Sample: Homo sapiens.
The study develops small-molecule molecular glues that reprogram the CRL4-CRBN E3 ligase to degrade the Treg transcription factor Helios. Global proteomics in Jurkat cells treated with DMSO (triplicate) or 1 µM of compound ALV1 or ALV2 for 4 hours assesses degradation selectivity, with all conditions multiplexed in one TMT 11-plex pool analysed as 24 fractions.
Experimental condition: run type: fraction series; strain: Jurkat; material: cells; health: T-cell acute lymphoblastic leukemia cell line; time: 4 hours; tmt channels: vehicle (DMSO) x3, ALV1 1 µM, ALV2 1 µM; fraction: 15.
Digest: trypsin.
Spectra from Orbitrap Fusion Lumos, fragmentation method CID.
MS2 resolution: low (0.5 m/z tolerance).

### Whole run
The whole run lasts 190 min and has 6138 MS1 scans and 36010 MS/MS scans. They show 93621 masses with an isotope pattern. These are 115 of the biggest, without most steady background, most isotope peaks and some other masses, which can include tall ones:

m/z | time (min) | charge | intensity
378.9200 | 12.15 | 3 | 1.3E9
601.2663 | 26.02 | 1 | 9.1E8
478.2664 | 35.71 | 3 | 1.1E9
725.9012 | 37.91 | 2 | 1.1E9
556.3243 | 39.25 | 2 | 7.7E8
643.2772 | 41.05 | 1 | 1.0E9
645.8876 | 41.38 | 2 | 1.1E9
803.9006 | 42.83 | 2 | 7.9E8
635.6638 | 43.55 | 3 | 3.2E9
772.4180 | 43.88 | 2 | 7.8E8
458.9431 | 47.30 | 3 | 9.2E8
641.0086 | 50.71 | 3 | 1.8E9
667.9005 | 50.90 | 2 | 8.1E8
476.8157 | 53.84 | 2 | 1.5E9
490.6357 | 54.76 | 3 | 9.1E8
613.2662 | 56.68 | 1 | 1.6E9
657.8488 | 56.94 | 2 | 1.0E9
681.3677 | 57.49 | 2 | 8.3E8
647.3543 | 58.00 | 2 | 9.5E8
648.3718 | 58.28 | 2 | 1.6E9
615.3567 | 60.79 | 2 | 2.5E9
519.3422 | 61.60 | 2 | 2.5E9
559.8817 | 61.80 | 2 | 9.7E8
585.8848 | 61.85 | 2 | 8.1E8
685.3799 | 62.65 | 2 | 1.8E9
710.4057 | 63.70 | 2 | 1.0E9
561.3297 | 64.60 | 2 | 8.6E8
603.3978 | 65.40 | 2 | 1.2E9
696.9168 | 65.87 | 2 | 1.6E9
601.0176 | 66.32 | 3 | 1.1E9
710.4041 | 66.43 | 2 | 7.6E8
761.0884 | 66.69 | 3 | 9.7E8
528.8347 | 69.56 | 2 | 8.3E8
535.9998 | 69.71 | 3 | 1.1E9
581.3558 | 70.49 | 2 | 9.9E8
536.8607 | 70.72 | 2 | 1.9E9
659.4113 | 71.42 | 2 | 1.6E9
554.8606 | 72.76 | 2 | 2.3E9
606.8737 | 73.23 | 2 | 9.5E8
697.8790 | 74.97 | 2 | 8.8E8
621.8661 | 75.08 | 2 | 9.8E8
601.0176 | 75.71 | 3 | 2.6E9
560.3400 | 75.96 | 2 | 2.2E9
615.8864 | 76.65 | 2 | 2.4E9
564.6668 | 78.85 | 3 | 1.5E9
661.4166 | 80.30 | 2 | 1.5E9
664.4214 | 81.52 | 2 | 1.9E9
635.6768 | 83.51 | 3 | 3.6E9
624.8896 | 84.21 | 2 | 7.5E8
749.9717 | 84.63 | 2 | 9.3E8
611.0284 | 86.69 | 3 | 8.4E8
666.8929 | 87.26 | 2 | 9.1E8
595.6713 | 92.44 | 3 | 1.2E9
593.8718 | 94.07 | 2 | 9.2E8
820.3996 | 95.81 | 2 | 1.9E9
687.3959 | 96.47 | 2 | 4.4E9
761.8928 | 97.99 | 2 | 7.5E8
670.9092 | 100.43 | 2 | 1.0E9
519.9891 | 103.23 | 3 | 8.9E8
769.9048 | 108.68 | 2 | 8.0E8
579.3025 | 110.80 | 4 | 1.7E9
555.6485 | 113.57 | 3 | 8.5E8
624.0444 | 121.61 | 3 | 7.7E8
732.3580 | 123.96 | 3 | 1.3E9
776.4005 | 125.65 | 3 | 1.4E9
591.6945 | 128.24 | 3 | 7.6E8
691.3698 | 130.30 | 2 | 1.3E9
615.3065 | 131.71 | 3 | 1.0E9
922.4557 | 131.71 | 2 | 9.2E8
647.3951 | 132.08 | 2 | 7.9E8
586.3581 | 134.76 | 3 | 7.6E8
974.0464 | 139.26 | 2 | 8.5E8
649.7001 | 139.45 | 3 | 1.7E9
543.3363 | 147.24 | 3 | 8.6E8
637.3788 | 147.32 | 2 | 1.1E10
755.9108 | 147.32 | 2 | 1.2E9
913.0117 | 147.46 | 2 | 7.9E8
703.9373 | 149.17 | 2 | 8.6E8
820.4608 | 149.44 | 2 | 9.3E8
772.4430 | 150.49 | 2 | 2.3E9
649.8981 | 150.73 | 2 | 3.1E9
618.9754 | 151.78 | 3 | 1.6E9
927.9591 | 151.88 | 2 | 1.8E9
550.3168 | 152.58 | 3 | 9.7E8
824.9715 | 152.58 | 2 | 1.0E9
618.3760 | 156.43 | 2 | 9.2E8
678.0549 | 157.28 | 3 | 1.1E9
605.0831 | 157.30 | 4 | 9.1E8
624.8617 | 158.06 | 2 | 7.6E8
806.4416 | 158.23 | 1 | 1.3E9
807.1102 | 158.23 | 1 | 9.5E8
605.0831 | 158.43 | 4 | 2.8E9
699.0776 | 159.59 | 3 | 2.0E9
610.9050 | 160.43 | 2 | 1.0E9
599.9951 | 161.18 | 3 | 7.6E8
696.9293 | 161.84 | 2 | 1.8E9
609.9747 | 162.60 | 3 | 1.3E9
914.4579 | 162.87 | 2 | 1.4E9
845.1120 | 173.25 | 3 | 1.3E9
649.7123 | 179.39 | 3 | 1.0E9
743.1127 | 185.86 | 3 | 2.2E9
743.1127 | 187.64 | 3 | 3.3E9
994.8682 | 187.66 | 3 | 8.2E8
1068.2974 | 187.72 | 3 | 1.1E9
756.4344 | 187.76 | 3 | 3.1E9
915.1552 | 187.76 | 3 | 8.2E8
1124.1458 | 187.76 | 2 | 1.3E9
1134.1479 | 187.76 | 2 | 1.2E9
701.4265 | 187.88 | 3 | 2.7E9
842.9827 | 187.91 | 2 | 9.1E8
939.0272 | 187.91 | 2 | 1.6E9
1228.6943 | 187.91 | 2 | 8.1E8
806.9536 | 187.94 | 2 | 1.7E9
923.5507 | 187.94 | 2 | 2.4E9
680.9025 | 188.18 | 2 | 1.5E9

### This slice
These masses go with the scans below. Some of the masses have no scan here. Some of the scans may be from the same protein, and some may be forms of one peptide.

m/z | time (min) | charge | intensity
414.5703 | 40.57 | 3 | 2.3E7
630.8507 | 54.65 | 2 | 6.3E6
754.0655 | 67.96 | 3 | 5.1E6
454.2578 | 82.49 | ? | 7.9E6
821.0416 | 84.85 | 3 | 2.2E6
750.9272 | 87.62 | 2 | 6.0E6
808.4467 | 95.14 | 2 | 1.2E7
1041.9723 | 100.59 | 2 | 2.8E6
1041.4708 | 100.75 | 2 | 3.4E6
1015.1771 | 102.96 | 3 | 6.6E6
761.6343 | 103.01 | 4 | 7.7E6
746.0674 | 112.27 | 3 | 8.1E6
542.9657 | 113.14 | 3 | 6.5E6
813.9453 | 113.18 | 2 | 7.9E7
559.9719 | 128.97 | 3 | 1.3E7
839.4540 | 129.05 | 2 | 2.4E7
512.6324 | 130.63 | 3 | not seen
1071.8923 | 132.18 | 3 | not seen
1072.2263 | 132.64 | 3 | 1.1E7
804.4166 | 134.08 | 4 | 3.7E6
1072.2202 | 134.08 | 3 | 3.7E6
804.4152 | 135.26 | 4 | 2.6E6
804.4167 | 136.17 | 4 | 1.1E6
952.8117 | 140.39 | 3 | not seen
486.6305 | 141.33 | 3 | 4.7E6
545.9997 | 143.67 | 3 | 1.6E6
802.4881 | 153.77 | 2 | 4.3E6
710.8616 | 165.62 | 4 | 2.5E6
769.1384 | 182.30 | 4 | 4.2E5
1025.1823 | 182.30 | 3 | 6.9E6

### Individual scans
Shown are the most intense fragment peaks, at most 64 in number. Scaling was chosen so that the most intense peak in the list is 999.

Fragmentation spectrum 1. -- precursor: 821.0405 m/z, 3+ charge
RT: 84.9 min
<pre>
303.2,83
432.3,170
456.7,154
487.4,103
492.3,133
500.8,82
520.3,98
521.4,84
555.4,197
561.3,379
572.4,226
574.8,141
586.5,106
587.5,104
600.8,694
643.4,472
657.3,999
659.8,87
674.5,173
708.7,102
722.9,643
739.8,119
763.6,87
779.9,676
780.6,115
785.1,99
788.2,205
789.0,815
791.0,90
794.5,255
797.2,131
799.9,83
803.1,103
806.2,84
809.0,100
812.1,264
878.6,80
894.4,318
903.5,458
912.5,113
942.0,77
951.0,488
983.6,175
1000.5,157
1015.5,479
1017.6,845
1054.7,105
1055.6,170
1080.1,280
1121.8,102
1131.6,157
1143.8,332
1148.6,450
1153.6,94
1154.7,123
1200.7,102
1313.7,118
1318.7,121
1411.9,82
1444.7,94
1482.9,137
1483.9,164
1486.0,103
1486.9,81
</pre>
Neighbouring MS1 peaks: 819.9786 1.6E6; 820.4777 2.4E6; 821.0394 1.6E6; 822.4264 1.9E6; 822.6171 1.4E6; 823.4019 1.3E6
Fragment assignments:
303.2 → y2
432.3 → y3
456.7 → b6 2+
492.3 → b7 2+
561.3 → y4
572.4 → b8 2+
574.8 → y9 2+
600.8 → b9 2+
657.3 → b10 2+
659.8 → y11 2+
674.5 → y5
722.9 → b11 2+
739.8 → y12 2+
779.9 → b12 2+
894.4 → b14 2+
903.5 → y7
912.5 → b6
951.0 → b15 2+
983.6 → b7
1000.5 → y8-NH3
1015.5 → b16 2+
1017.6 → y8
1080.1 → b17 2+
1131.6 → y9-NH3
1148.6 → y9
1200.7 → b9
1313.7 → b10
1318.7 → y11
1444.7 → b11
Call: [+229.1629]-HPDFADAC[+57.0215]GLMNN[+0.9840]NIEEQR (65%) or [+229.1629]-HPDFADAC[+57.0215]GLMNNN[+0.9840]IEEQR (30%)
Too few site-determining ions to place the modification firmly.
Source protein: Dynamin-1-like protein (DNM1L, O00429)

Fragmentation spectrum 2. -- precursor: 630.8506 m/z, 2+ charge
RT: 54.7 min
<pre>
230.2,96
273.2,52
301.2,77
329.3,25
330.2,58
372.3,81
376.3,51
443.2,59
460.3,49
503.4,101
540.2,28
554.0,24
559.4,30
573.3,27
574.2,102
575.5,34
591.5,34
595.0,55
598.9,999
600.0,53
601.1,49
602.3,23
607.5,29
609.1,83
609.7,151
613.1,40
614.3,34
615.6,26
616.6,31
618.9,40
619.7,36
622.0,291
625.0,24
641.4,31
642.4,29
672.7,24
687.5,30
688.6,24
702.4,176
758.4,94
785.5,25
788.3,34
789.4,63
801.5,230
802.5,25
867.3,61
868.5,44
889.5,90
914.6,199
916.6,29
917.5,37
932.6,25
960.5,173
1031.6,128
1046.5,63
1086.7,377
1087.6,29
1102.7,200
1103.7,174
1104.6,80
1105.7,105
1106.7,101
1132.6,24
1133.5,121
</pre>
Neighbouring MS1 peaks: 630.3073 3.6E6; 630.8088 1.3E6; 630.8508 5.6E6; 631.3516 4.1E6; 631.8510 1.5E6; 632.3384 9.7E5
Fragment assignments:
301.2 → b1
330.2 → y3-NH3
372.3 → b2
443.2 → y4-NH3
460.3 → y4
503.4 → b3
559.4 → y5
574.2 → b4
622.0 → precursor-H2O 2+
687.5 → y6
702.4 → b5
758.4 → y7
801.5 → b6
802.5 → b6 iso1
889.5 → y8
914.6 → b7
960.5 → y9
1086.7 → b9
1087.6 → b9 iso1
Call: [+229.1629]-AAMAQVIGDR (99%)
Source protein: N-acylethanolamine-hydrolyzing acid amidase (NAAA, Q02083)

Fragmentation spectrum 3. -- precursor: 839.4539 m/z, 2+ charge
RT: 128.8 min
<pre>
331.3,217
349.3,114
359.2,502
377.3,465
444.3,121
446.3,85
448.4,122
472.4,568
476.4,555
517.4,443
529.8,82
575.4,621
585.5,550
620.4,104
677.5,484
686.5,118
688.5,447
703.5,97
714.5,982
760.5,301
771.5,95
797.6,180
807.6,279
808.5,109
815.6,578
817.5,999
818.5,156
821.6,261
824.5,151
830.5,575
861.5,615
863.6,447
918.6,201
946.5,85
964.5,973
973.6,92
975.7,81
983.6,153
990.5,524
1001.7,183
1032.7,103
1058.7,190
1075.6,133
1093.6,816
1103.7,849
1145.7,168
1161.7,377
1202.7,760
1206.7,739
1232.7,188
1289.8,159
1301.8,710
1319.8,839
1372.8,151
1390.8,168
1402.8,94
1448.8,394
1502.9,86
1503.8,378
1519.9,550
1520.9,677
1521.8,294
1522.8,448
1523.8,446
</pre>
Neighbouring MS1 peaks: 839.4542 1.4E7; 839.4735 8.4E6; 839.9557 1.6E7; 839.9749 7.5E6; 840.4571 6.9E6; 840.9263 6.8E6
Fragment assignments:
331.3 → a1
359.2 → y3 or b1
444.3 → a2
446.3 → y4
472.4 → b2
585.5 → b3
620.4 → y6
677.5 → y7
686.5 → a4
714.5 → b4
797.6 → b5-H2O
815.6 → b5
830.5 → precursor-H2O 2+
863.6 → y8
946.5 → y9-H2O
964.5 → y9
973.6 → a6
983.6 → b6-H2O
1001.7 → b6
1058.7 → b7
1075.6 → y10-H2O
1093.6 → y10
1145.7 → b8
1206.7 → y11
1232.7 → b9
1319.8 → y12
1372.8 → b11-H2O
1390.8 → b11
1503.8 → b12
Call: [+229.1629]-ELLETWGSSSAIR (99%)
Source protein: Telomere length regulation protein TEL2 homolog (TELO2, Q9Y4R8)

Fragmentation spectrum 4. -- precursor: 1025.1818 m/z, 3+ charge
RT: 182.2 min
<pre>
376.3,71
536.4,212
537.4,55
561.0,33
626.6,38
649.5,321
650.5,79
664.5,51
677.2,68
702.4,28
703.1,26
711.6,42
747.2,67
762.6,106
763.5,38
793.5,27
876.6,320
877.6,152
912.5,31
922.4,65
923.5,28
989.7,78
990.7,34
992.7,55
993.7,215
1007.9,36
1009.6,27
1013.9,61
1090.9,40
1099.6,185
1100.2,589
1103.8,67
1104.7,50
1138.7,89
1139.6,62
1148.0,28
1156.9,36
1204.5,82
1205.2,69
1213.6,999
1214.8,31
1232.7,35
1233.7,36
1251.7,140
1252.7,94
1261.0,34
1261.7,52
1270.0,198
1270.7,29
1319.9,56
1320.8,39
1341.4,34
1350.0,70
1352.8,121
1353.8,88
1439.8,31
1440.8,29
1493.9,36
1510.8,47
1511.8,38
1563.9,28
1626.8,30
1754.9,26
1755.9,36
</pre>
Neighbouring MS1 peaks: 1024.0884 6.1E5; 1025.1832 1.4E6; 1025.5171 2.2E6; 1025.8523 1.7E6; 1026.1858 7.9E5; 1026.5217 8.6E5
Fragment assignments:
376.3 → y1
536.4 → y2
649.5 → y3
650.5 → y3 iso1
664.5 → b4
762.6 → y4
763.5 → y4 iso1
793.5 → b5
876.6 → y5
877.6 → y5 iso1
922.4 → b6
923.5 → b6 iso1
989.7 → y6
990.7 → y6 iso1
1009.6 → b7
1099.6 → b18 2+
1103.8 → y7
1104.7 → y7 iso1
1138.7 → b8
1139.6 → b8 iso1
1156.9 → b19 2+
1204.5 → b20-H2O 2+ or b20-NH3 2+
1232.7 → y8
1233.7 → b9-H2O
1251.7 → b9
1252.7 → b9 iso1
1270.0 → b21 2+
1352.8 → b10
1353.8 → b10 iso1
1439.8 → b11
1440.8 → b11 iso1
1510.8 → b12
1511.8 → b12 iso1
1563.9 → y11
1754.9 → b14
Call: [+229.1629]-STFVEESELTSADESENLNILC[+57.0215]K[+229.1629] (99%)
Source protein: NEDD4-binding protein 2 (N4BP2, Q86UW6)

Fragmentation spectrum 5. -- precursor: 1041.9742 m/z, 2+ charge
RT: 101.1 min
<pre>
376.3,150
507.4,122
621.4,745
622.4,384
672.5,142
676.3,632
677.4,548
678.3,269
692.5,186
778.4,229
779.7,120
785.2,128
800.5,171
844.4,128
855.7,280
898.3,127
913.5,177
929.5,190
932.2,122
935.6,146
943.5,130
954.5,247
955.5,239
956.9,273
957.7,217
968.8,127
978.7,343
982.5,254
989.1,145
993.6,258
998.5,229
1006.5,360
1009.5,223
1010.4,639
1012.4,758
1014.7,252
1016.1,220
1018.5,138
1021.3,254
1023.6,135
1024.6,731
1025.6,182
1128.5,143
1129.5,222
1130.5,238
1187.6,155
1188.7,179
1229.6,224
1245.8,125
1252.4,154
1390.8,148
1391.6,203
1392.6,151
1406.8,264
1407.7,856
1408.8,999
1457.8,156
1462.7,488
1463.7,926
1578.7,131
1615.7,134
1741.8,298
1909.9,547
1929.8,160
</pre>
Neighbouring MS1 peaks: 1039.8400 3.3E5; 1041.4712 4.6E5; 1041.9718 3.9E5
Fragment assignments: nothing assigned
Call: unassigned

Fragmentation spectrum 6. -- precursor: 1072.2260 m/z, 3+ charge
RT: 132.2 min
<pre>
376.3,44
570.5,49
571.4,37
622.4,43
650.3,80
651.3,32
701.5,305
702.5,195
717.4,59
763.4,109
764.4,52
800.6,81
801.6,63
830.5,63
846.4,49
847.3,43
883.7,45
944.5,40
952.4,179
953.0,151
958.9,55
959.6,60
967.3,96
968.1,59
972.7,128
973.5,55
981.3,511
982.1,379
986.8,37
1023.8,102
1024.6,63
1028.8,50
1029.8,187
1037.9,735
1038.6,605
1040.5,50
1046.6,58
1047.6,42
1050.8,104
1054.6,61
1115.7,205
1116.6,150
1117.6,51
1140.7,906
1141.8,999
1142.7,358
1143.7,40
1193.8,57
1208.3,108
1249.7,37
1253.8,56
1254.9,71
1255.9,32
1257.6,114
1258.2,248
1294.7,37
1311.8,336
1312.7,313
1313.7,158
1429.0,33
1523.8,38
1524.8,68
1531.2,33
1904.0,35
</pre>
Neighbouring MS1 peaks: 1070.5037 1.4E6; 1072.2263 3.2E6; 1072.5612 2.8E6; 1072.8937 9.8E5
Fragment assignments:
376.3 → y1
701.5 → y4
717.4 → b4
800.6 → y5
830.5 → b5
846.4 → y13 2+
944.5 → b6
952.4 → y15 2+
972.7 → b16-H2O 2+
981.3 → b16 2+
986.8 → y6
1037.9 → b17 2+
1050.8 → y17 2+
1115.7 → b8
1116.6 → b8 iso1
1140.7 → y8
1208.3 → b20 2+
1249.7 → y21 2+
1253.8 → y9
1257.6 → b21 2+
1294.7 → b10-NH3
1311.8 → b10
1312.7 → b10 iso1
1429.0 → y24 2+
1523.8 → b12
1904.0 → y15
Call: [+229.1629]-ETEQINGNPVPDEN[+0.9840]GHIPGWVPVEK[+229.1629] (90%)
Source protein: RNA ligase 1 (RLIG1, Q8N999)

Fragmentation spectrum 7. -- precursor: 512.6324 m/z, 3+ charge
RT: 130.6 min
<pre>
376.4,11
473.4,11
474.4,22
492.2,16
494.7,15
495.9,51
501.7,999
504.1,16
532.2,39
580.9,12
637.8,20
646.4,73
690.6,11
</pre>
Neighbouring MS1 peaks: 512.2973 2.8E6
Fragment assignments: nothing assigned
Call: [+229.1629]-FLEAIENNK[+229.1629] (70%)
Source protein: Zinc finger CCCH domain-containing protein 15 (ZC3H15, Q8WU90), if the peptide is right

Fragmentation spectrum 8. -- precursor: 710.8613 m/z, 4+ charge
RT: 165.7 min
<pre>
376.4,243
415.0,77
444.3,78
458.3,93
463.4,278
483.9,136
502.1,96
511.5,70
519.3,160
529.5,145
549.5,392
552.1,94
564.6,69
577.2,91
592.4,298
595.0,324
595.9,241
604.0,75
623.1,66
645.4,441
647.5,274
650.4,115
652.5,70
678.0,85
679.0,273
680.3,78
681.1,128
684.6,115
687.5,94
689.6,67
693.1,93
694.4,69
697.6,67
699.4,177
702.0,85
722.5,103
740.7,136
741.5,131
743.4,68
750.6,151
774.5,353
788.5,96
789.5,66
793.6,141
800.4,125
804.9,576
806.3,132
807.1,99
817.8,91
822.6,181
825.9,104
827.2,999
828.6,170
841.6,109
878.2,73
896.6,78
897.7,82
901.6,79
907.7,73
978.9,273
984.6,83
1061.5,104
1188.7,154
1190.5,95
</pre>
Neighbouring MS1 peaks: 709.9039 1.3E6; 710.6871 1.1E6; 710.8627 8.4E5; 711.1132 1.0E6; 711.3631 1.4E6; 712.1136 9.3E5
Fragment assignments:
376.4 → y1
444.3 → b2
463.4 → y2
592.4 → y3
595.0 → b9 2+
679.0 → b11 2+
687.5 → y4-H2O or a5
699.4 → y11 2+
722.5 → b12 2+
827.2 → y14 2+
828.6 → b6
1188.7 → b9
Call: [+229.1629]-DVPSSLSC[+57.0215]LPASGSMC[+57.0215]GSLIESK[+229.1629] (90%)
Source protein: Zinc finger FYVE domain-containing protein 16 (ZFYVE16, Q7Z3T8)

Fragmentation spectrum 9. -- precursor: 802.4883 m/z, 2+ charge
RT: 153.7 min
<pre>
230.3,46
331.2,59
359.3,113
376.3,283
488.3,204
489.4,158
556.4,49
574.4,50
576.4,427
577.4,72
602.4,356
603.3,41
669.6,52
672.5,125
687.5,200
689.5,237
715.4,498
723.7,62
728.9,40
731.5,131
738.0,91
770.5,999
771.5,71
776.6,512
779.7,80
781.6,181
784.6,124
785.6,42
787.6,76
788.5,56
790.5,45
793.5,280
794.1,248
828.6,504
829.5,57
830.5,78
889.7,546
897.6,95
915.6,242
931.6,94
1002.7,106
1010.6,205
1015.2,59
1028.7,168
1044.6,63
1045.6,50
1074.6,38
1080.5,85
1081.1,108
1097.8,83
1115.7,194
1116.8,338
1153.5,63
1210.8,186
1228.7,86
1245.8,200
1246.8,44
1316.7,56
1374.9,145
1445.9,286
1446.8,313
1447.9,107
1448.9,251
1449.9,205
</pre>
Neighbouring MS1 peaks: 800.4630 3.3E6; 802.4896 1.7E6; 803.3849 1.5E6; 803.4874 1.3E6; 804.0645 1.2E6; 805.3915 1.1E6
Fragment assignments:
331.2 → a1
359.3 → b1
376.3 → y1
488.3 → b2
489.4 → y2
574.4 → a3
576.4 → y3
577.4 → y3 iso1
602.4 → b3
603.3 → b3 iso1
672.5 → y4-NH3
687.5 → a4
689.5 → y4
715.4 → b4
776.6 → y5
793.5 → precursor-H2O 2+
828.6 → b5
829.5 → b5 iso1
889.7 → y6
897.6 → b6-H2O
915.6 → b6
1002.7 → y7
1010.6 → b7-H2O
1028.7 → b7
1097.8 → b8-H2O
1115.7 → b8
1116.8 → y8
1210.8 → b9-H2O
1228.7 → b9
1245.8 → y9
1246.8 → y9 iso1
Call: [+229.1629]-EENILSLSLK[+229.1629] (99%)
Source protein: NEDD4-binding protein 2 (N4BP2, Q86UW6)

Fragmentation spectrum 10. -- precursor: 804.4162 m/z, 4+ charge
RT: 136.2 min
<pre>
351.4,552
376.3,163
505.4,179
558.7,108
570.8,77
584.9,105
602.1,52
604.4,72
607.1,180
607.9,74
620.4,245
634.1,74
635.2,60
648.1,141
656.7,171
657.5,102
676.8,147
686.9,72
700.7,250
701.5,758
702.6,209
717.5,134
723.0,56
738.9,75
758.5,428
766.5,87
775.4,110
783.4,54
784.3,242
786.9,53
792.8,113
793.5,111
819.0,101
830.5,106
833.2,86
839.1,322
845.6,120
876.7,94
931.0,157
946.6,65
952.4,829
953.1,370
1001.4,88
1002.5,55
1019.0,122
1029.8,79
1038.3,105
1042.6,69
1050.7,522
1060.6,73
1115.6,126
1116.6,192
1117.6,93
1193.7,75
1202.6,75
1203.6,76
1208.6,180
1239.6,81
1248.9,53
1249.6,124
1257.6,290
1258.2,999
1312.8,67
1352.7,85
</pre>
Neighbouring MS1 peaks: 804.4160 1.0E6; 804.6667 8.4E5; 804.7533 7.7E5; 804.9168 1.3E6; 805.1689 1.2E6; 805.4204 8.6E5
Same neutral mass as scan 6, at another charge, but 4 min later. A modification may sit on another residue here, which would move the fragments between the two sites. Shared peaks include that scan's b4, b5, b17 2+, b21 2+, y1, y4 and y15 2+.
Fragment assignments:
351.4 → y4 2+
376.3 → y1
505.4 → y2
570.8 → y8 2+
604.4 → y3
700.7 → y17 3+
701.5 → y4
702.6 → y4 iso1
717.5 → b4
830.5 → b5
952.4 → y15 2+
953.1 → y24 3+
1001.4 → y16 2+
1038.3 → b17 2+
1116.6 → b8
1117.6 → b8 iso1
1257.6 → b21 2+
1312.8 → b10
Call: [+229.1629]-ETEQIN[+0.9840]GNPVPDENGHIPGWVPVEK[+229.1629] (80%) or [+229.1629]-ETEQINGNPVPDEN[+0.9840]GHIPGWVPVEK[+229.1629] (10%)
Too few site-determining ions to place the modification firmly.
Source protein: RNA ligase 1 (RLIG1, Q8N999)

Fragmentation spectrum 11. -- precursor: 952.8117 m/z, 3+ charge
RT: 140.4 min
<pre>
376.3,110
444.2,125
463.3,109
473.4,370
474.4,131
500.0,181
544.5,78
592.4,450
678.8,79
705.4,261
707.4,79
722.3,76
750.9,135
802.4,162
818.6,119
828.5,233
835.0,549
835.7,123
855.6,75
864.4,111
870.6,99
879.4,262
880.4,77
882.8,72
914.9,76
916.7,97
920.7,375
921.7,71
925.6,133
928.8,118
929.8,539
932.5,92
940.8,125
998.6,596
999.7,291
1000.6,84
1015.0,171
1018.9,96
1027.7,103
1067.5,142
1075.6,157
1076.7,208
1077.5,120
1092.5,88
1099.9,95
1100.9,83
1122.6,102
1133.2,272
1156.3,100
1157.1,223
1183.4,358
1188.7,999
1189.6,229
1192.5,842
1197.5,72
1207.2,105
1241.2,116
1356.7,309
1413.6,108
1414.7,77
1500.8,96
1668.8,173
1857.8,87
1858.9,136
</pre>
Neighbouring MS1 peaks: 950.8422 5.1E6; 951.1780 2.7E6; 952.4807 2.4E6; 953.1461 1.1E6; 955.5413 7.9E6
Against scan 8, this peptide measures about 16.00 Da heavier. Recurring here: scan 8's b2, b6, b9, b12 2+, y1, y2 and y3. Shifted by that mass, divided by the ion's charge: scan 8's y11 2+ to 707.4, y14 2+ to 835.0.
Fragment assignments:
376.3 → y1
444.2 → b2
463.3 → y2
592.4 → y3
705.4 → y4
707.4 → y11 2+
722.3 → b12 2+
750.9 → y12 2+ or b13 2+
818.6 → y5
828.5 → b6
835.0 → y14 2+
1015.0 → y17 2+
1067.5 → b19-H2O 2+
1075.6 → b8
1076.7 → b19 2+
1122.6 → y8
1133.2 → b20 2+
1188.7 → b9
1189.6 → b9 iso1
1197.5 → b21 2+
1207.2 → y21 2+
1241.2 → b22 2+
1356.7 → y10
1413.6 → y11
1414.7 → y11 iso1
1500.8 → y12 or b13
1668.8 → y14
Call: [+229.1629]-DVPSSLSC[+57.0215]LPASGSM[+15.9949]C[+57.0215]GSLIESK[+229.1629] (99%)
Source protein: Zinc finger FYVE domain-containing protein 16 (ZFYVE16, Q7Z3T8)

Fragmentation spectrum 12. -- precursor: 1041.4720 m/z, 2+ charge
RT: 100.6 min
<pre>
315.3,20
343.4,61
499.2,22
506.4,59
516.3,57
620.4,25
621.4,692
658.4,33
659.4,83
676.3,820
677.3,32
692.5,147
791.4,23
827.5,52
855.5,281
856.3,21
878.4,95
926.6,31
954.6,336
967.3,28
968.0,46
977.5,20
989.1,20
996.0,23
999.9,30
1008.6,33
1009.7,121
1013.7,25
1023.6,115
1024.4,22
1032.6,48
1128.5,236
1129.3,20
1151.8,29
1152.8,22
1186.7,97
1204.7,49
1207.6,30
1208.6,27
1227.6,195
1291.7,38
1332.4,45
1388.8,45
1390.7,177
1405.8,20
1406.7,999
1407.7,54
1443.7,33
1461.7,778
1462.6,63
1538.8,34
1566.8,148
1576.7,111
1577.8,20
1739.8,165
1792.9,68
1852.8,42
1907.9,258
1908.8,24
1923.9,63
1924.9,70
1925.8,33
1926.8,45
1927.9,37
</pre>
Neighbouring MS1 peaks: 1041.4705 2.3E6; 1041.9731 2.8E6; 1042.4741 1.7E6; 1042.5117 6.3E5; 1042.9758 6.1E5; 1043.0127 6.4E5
Fragment assignments:
315.3 → a1
343.4 → b1
499.2 → y4-NH3
506.4 → b2
516.3 → y4
621.4 → b3
658.4 → y5-H2O
659.4 → y5-NH3
676.3 → y5
677.3 → y5 iso1
692.5 → b4
791.4 → y6
827.5 → a5
855.5 → b5
856.3 → b5 iso1
878.4 → y7
926.6 → a6
954.6 → b6
1013.7 → a7
1023.6 → b7-H2O
1032.6 → precursor-H2O 2+
1128.5 → y9
1129.3 → y9 iso1
1186.7 → b8-H2O
1204.7 → b8
1227.6 → y10
1291.7 → b9
1388.8 → b10-H2O
1390.7 → y11
1406.7 → b10
1407.7 → b10 iso1
1443.7 → y12-H2O
1461.7 → y12
1462.6 → y12 iso1
1538.8 → a11
1566.8 → b11
1576.7 → y13
1577.8 → y13 iso1
1739.8 → y14
1792.9 → b13
1907.9 → b14
1908.8 → b14 iso1
Call: [+229.1629]-LYDAYVSYSDC[+57.0215]PEDR (99%)
Source protein: Single Ig IL-1-related receptor (SIGIRR, Q6IA17)

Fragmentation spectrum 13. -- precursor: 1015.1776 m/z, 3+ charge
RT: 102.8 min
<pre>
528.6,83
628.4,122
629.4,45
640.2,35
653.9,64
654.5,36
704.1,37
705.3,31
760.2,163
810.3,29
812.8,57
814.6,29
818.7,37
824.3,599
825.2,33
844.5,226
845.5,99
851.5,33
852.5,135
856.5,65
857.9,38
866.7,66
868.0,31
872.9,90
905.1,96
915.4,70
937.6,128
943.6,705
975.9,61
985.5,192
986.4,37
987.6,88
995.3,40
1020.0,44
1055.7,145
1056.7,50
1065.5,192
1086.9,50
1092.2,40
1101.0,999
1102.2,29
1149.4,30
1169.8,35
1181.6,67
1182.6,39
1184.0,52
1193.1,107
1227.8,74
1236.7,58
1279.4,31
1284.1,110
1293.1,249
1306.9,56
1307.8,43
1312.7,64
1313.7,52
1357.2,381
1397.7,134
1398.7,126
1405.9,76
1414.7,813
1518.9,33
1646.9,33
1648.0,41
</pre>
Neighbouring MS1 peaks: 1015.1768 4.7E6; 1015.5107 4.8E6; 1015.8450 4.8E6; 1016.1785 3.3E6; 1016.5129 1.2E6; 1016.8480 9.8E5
Fragment assignments:
653.9 → b9 2+
760.2 → b11 2+
824.3 → b12 2+
844.5 → y8
845.5 → y8 iso1
872.9 → b13 2+
905.1 → b22 3+
915.4 → y9
943.6 → b23 3+
985.5 → b15 2+
1065.5 → b16 2+
1101.0 → b17 2+
1169.8 → b8
1193.1 → b19 2+
1284.1 → b21-H2O 2+ or b21-NH3 2+
1293.1 → b21 2+
1397.7 → y13
1398.7 → y13 iso1
1518.9 → b11
1646.9 → b12
1648.0 → b12 iso1
Call: [+229.1629]-ALLHQTLYHPDQPPQC[+57.0215]APSSLQDPT (90%)
Source protein: KICSTOR complex protein ITFG2 (ITFG2, Q969R8)

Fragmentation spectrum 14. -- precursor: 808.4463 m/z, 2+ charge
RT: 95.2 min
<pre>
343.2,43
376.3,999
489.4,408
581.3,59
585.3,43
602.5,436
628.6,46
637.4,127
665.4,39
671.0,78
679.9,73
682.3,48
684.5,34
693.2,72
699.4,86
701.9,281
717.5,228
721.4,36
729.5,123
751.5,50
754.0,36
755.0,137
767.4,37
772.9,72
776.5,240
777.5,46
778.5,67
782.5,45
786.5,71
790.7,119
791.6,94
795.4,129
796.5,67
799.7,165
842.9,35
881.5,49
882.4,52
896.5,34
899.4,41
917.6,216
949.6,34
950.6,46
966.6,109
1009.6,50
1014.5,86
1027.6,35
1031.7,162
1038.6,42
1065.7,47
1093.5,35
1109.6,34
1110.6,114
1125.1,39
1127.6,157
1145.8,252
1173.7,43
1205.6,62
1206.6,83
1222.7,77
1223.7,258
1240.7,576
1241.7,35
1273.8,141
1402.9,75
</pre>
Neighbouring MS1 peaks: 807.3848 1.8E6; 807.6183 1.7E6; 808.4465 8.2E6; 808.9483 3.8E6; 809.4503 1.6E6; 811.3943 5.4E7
Fragment assignments:
343.2 → b3
376.3 → y1
489.4 → y2
585.3 → b5
602.5 → y3
637.4 → y9 2+
682.3 → b6-NH3
699.4 → b6
701.9 → y10 2+
717.5 → y4
751.5 → y11 2+
786.5 → y5-H2O
795.4 → b7-NH3
796.5 → b7-NH3 iso1
799.7 → precursor-H2O 2+
881.5 → b8-H2O
882.4 → b8-NH3
899.4 → b8
917.6 → y6
1014.5 → b9
1031.7 → y7
1109.6 → b10-H2O
1110.6 → b10-NH3
1127.6 → b10
1145.8 → y8
1222.7 → b11-H2O
1223.7 → b11-NH3
1240.7 → b11
1241.7 → b11 iso1
1273.8 → y9
1402.9 → y10
Call: NVEQNNLSDLIK[+229.1629] (99%)
Source protein: RNA N(6)-adenosine-methyltransferase METTL16 (METTL16, Q86W50)

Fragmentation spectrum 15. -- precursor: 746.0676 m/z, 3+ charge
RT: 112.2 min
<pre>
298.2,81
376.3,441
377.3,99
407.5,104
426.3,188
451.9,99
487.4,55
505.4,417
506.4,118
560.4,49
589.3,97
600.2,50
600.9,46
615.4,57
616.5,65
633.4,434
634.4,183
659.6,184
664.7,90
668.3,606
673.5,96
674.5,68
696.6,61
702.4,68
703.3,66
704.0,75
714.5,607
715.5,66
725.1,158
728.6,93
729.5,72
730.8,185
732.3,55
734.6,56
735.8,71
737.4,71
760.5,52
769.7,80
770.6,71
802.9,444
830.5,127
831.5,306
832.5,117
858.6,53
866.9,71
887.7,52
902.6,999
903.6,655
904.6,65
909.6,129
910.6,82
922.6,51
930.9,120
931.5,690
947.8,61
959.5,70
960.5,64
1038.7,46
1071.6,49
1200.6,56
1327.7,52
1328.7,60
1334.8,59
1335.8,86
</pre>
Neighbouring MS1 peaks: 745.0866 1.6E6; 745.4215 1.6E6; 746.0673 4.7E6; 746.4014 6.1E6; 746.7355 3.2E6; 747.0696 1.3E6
Fragment assignments:
376.3 → y1
377.3 → y1 iso1
451.9 → b7 2+
487.4 → y2-H2O
505.4 → y2
506.4 → y2 iso1
560.4 → b3
615.4 → y3-H2O
616.5 → y3-NH3
633.4 → y3
634.4 → y3 iso1
664.7 → b11 2+
668.3 → y9 2+
673.5 → b4
760.5 → b5
802.9 → b13 2+
831.5 → b6
832.5 → b6 iso1
887.7 → y14-H2O 2+
902.6 → b7
903.6 → b7 iso1
909.6 → y5
910.6 → y5 iso1
930.9 → b15 2+
1327.7 → b11
1334.8 → y9
Call: [+229.1629]-SQDLSAAPAEQYLQEK[+229.1629] (99%)
Source protein: F-box only protein 11 (FBXO11, Q86XK2)

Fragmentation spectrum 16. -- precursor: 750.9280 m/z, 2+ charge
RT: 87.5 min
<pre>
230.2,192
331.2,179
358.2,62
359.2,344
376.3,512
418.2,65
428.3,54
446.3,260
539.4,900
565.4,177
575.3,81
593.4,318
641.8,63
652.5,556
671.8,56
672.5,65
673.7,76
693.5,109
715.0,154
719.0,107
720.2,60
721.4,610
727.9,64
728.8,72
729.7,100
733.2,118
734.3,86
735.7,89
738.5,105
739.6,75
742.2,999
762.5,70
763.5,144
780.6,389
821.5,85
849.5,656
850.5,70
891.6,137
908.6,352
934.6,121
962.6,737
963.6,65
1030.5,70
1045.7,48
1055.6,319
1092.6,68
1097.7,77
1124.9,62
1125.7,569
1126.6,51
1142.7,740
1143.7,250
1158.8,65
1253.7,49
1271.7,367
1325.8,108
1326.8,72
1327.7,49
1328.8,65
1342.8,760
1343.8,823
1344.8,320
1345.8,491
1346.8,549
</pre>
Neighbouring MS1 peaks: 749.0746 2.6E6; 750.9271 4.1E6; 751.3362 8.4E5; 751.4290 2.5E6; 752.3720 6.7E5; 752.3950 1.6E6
Fragment assignments:
331.2 → a1
359.2 → b1
376.3 → y1
418.2 → a2
428.3 → b2-H2O
446.3 → b2
539.4 → y2
565.4 → a3
575.3 → b3-H2O
593.4 → b3
652.5 → y3
693.5 → a4
721.4 → b4
742.2 → precursor-H2O 2+
762.5 → y4-H2O
763.5 → y4-NH3
780.6 → y4
821.5 → a5
849.5 → b5
850.5 → b5 iso1
891.6 → y5-NH3
908.6 → y5
934.6 → a6
962.6 → b6
963.6 → b6 iso1
1055.6 → y6
1097.7 → a7
1125.7 → b7
1126.6 → b7 iso1
1142.7 → y7
1143.7 → y7 iso1
Call: [+229.1629]-ESFQQLYK[+229.1629] (99%)
Source protein: F-box only protein 11 (FBXO11, Q86XK2)

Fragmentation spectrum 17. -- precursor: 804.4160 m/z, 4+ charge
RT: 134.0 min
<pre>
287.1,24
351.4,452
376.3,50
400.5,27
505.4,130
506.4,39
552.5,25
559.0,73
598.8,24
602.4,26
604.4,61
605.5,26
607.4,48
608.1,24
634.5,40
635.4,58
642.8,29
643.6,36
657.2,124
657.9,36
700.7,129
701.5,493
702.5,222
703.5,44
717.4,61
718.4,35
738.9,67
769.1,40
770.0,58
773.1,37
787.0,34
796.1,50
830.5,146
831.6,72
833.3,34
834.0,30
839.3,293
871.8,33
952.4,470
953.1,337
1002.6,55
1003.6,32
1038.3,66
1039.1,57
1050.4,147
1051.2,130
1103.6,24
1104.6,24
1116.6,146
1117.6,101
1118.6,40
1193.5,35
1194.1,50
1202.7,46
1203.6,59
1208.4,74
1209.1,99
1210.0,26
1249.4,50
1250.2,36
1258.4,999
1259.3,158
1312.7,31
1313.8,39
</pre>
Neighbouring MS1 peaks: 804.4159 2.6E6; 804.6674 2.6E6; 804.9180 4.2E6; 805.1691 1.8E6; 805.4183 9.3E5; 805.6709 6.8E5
Same neutral mass as scan 6, in a different charge state, but 2 min later. A modification may sit on another residue here, which would move the fragments between the two sites. Recurring here: that scan's b4, b5, y1, y4, y15 2+ and y17 2+.
Fragment assignments:
351.4 → y4 2+
376.3 → y1
505.4 → y2
506.4 → y2 iso1
604.4 → y3
605.5 → y3 iso1
657.2 → b10 2+
700.7 → y17 3+
701.5 → y4
702.5 → y4 iso1
717.4 → b4
718.4 → b4 iso1
830.5 → b5
831.6 → b5 iso1
952.4 → y15 2+
953.1 → y24 3+
1002.6 → b7
1003.6 → b7 iso1
1050.4 → y17 2+
1116.6 → b8
1117.6 → b8 iso1
1312.7 → b10
1313.8 → y22 2+
Call: [+229.1629]-ETEQIN[+0.9840]GNPVPDENGHIPGWVPVEK[+229.1629] (85%)
Source protein: RNA ligase 1 (RLIG1, Q8N999)

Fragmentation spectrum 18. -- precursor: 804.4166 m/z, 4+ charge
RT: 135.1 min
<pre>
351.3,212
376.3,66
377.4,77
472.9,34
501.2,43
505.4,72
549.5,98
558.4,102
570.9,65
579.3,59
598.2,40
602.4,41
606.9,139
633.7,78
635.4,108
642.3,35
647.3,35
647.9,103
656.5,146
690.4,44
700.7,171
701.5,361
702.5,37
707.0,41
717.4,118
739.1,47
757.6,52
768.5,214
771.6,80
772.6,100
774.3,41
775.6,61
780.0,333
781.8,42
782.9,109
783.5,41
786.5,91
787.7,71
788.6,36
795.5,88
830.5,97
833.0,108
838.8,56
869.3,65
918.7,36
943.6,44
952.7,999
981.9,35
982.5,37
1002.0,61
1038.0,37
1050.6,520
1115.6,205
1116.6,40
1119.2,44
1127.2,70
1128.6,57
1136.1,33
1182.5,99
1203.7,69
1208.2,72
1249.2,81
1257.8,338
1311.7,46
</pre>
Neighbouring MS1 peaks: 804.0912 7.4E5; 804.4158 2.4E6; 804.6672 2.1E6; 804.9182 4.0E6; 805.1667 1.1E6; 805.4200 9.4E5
The same precursor as scan 17. A modification may sit on another residue here, which would move the fragments between the two sites. Recurring here: scan 17's b4, b5, y1, y2, y4, y4 2+, y15 2+ and y17 2+.
Fragment assignments:
351.3 → y4 2+
376.3 → y1
505.4 → y2
558.4 → b8 2+
570.9 → y8 2+
606.9 → b9 2+
635.4 → y15 3+
656.5 → b10 2+
701.5 → y4
702.5 → y4 iso1
717.4 → b4
830.5 → b5
952.7 → y15 2+
1038.0 → b17 2+
1050.6 → y17 2+
1115.6 → b8
1116.6 → b8 iso1
1136.1 → y19 2+
1208.2 → b20 2+
1257.8 → b21 2+
1311.7 → b10
Call: [+229.1629]-ETEQINGNPVPDEN[+0.9840]GHIPGWVPVEK[+229.1629] (90%)
Source protein: RNA ligase 1 (RLIG1, Q8N999)

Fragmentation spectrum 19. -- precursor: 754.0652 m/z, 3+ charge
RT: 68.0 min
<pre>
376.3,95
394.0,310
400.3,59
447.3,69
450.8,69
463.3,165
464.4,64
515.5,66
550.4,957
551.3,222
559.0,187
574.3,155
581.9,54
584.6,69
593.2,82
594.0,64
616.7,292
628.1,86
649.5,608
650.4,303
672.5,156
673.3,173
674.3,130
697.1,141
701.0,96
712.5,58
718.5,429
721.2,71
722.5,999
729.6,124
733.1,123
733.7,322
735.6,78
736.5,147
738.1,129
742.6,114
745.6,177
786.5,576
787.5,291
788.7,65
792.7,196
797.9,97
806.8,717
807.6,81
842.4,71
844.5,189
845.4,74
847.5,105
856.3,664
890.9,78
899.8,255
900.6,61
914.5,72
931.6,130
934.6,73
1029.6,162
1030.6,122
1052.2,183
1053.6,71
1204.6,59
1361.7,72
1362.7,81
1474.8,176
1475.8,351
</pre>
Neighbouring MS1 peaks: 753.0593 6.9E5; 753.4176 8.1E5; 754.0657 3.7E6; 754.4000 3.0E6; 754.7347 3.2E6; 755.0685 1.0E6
Fragment assignments:
376.3 → y1
394.0 → y5 2+ or b5 2+
463.3 → y2
464.4 → y2 iso1
550.4 → y3
551.3 → y3 iso1
559.0 → b8 2+
574.3 → b3
593.2 → b9-H2O 2+
616.7 → y10 2+
649.5 → y4
650.4 → y4 iso1
672.5 → b11-H2O 2+
673.3 → b4
738.1 → y12 2+ or b12 2+
786.5 → y5
787.5 → y5 iso1
806.8 → b13 2+
844.5 → y14 2+
856.3 → b14 2+
899.8 → b15 2+ or y6
914.5 → b6
1029.6 → b7
1030.6 → b7 iso1
1361.7 → b11
1474.8 → y12 or b12
Call: [+229.1629]-DNDVIQDSSSALHVSSK[+229.1629] (99%)
Source protein: Zinc finger FYVE domain-containing protein 16 (ZFYVE16, Q7Z3T8)

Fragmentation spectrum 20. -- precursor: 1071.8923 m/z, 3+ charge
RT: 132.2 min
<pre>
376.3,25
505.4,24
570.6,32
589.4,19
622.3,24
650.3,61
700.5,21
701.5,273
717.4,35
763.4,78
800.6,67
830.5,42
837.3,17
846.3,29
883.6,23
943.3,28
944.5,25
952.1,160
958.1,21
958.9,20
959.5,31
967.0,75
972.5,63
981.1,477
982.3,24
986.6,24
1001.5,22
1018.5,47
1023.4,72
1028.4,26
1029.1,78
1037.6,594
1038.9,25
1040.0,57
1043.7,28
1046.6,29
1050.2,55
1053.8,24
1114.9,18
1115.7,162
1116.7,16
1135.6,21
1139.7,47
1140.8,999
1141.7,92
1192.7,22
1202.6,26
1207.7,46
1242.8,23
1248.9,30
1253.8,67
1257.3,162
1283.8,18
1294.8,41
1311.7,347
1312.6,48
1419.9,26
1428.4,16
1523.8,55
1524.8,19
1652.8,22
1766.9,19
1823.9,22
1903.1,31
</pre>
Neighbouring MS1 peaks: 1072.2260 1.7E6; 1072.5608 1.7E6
Relative to scan 17, the neutral mass is about 0.98 Da lighter. The peaks in common include scan 17's b4, b5, y1, y2, y4, y15 2+ and y17 2+.
Fragment assignments:
376.3 → y1
505.4 → y2
589.4 → b3
701.5 → y4
717.4 → b4
800.6 → y5
830.5 → b5
952.1 → y15 2+
981.1 → b16 2+
986.6 → y6
1001.5 → b7
1037.6 → b17 2+
1043.7 → y7
1050.2 → y17 2+
1115.7 → b8
1116.7 → b8 iso1
1135.6 → y19 2+
1140.8 → y8
1141.7 → y8 iso1
1192.7 → y20 2+
1207.7 → b20 2+
1253.8 → y9
1257.3 → b21 2+
1294.8 → b10-NH3
1311.7 → b10
1312.6 → b10 iso1
1523.8 → b12
1524.8 → b12 iso1
1652.8 → b13
1766.9 → b14
1823.9 → b15
1903.1 → y15
Call: [+229.1629]-ETEQINGNPVPDENGHIPGWVPVEK[+229.1629] (99%)
Source protein: RNA ligase 1 (RLIG1, Q8N999)

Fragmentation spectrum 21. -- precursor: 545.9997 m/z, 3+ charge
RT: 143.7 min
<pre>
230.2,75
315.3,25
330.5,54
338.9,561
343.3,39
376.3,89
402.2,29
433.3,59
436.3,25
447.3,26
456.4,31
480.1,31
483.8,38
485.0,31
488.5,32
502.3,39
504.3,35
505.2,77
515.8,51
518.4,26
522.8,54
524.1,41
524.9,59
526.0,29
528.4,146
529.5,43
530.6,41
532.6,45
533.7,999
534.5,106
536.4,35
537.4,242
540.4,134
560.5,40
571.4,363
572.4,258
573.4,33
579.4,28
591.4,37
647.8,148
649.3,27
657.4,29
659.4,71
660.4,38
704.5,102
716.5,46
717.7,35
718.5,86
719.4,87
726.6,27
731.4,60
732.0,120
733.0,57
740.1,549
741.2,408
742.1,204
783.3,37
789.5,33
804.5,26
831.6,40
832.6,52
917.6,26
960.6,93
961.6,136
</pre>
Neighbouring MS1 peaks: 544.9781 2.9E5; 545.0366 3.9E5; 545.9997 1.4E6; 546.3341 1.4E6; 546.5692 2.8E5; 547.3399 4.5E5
Fragment assignments: nothing assigned
Call: unknown

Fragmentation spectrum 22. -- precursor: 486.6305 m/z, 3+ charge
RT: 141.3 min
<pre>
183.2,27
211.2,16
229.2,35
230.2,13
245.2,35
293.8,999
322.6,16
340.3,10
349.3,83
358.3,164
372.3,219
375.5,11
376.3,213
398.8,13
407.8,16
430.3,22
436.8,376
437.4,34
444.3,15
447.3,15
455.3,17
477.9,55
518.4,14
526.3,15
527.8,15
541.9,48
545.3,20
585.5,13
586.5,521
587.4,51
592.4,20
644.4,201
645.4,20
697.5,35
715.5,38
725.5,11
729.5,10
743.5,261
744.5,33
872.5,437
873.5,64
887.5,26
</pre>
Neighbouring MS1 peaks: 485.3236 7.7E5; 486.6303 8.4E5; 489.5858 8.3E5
Fragment assignments:
245.2 → y2 2+
293.8 → y3 2+
349.3 → y4-H2O 2+
358.3 → y4 2+ or y1-H2O
372.3 → b4 2+
376.3 → y1
436.8 → b5 2+
541.9 → b7 2+
545.3 → b2
586.5 → y3
587.4 → y3 iso1
644.4 → b3
645.4 → b3 iso1
697.5 → y4-H2O
715.5 → y4
743.5 → b4
744.5 → b4 iso1
872.5 → b5
873.5 → b5 iso1
Call: [+229.1629]-WEVVEPLK[+229.1629] (99%)
Source protein: PX domain-containing protein kinase-like protein (PXK, Q7Z7A4)

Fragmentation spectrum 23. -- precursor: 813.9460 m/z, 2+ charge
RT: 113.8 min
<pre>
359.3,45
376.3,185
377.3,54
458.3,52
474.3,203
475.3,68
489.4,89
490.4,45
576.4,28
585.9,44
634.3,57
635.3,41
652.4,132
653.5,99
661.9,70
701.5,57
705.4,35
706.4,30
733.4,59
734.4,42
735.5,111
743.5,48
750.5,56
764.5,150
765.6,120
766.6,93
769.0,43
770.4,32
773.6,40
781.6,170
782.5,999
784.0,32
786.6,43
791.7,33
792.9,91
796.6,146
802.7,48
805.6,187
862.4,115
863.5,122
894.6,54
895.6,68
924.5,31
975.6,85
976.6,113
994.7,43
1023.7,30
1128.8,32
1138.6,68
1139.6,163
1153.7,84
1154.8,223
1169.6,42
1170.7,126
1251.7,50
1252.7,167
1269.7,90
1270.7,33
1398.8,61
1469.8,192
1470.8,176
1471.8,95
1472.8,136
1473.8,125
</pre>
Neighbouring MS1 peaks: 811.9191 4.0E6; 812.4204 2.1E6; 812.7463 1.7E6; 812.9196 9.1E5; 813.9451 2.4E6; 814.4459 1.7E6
Fragment assignments:
376.3 → y1
377.3 → y1 iso1
474.3 → b2
475.3 → b2 iso1
489.4 → y2
634.3 → b3
652.4 → y3
705.4 → a4
733.4 → b4
765.6 → y4
862.4 → b5
894.6 → y5
975.6 → b6
976.6 → y6-NH3
1138.6 → b7
1153.7 → y7
Call: [+229.1629]-EDC[+57.0215]VEIYIK[+229.1629] (99%)
Source protein: L-selectin (SELL, P14151) (or a close relative)

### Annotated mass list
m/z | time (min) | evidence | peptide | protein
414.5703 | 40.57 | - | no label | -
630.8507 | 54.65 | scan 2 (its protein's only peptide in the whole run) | [+229.1629]-AAMAQVIGDR | NAAA (rests on one peptide)
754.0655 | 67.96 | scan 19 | [+229.1629]-DNDVIQDSSSALHVSSK[+229.1629] | ZFYVE16
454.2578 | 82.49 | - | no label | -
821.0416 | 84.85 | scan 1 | [+229.1629]-HPDFADAC[+57.0215]GLMNN[+0.9840]NIEEQR (site uncertain) | DNM1L
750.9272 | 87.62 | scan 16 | [+229.1629]-ESFQQLYK[+229.1629] | FBXO11
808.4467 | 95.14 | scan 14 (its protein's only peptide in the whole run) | NVEQNNLSDLIK[+229.1629] | METTL16 (rests on one peptide)
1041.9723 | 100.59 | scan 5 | no label | -
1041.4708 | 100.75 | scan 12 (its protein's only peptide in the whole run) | [+229.1629]-LYDAYVSYSDC[+57.0215]PEDR | SIGIRR (rests on one peptide)
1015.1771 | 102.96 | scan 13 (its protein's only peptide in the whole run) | [+229.1629]-ALLHQTLYHPDQPPQC[+57.0215]APSSLQDPT | ITFG2 (rests on one peptide)
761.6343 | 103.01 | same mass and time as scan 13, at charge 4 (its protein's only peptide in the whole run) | [+229.1629]-ALLHQTLYHPDQPPQC[+57.0215]APSSLQDPT | ITFG2 (rests on one peptide)
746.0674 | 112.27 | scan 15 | [+229.1629]-SQDLSAAPAEQYLQEK[+229.1629] | FBXO11
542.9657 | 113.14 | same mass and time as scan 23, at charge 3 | [+229.1629]-EDC[+57.0215]VEIYIK[+229.1629] | SELL (or a close relative)
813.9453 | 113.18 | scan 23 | [+229.1629]-EDC[+57.0215]VEIYIK[+229.1629] | SELL (or a close relative)
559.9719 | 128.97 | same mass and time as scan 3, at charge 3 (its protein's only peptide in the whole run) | [+229.1629]-ELLETWGSSSAIR | TELO2 (rests on one peptide)
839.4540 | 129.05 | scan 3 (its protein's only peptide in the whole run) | [+229.1629]-ELLETWGSSSAIR | TELO2 (rests on one peptide)
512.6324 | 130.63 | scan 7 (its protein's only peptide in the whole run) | [+229.1629]-FLEAIENNK[+229.1629] (uncertain) | ZC3H15, if the peptide is right (rests on one peptide)
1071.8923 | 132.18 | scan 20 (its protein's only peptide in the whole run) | [+229.1629]-ETEQINGNPVPDENGHIPGWVPVEK[+229.1629] | RLIG1 (rests on one peptide)
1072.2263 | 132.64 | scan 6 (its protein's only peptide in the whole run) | [+229.1629]-ETEQINGNPVPDEN[+0.9840]GHIPGWVPVEK[+229.1629] | RLIG1 (rests on one peptide)
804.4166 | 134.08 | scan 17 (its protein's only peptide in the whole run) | [+229.1629]-ETEQIN[+0.9840]GNPVPDENGHIPGWVPVEK[+229.1629] | RLIG1 (rests on one peptide)
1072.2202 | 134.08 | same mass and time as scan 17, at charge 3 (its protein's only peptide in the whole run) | [+229.1629]-ETEQIN[+0.9840]GNPVPDENGHIPGWVPVEK[+229.1629] | RLIG1 (rests on one peptide)
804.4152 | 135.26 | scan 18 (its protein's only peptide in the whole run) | [+229.1629]-ETEQINGNPVPDEN[+0.9840]GHIPGWVPVEK[+229.1629] | RLIG1 (rests on one peptide)
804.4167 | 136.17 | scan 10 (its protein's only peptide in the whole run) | [+229.1629]-ETEQIN[+0.9840]GNPVPDENGHIPGWVPVEK[+229.1629] (site uncertain) | RLIG1 (rests on one peptide)
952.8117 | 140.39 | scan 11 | [+229.1629]-DVPSSLSC[+57.0215]LPASGSM[+15.9949]C[+57.0215]GSLIESK[+229.1629] | ZFYVE16
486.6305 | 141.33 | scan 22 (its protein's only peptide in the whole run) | [+229.1629]-WEVVEPLK[+229.1629] | PXK (rests on one peptide)
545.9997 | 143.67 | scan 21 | no label | -
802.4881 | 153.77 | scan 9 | [+229.1629]-EENILSLSLK[+229.1629] | N4BP2
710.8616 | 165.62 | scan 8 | [+229.1629]-DVPSSLSC[+57.0215]LPASGSMC[+57.0215]GSLIESK[+229.1629] | ZFYVE16
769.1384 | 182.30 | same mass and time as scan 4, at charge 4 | [+229.1629]-STFVEESELTSADESENLNILC[+57.0215]K[+229.1629] | N4BP2
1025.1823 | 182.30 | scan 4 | [+229.1629]-STFVEESELTSADESENLNILC[+57.0215]K[+229.1629] | N4BP2

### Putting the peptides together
- Scans 4 and 9: 2 peptides of NEDD4-binding protein 2 (N4BP2, Q86UW6). These scans cover residues 619-628 and 1075-1097 of its 1770 residues.
- Scans 8, 11 and 19: 2 peptides of Zinc finger FYVE domain-containing protein 16 (ZFYVE16, Q7Z3T8). These scans cover residues 353-392 of its 1539 residues.
- Scans 15 and 16: 2 peptides of F-box only protein 11 (FBXO11, Q86XK2). These scans cover residues 143-158 and 234-241 of its 927 residues.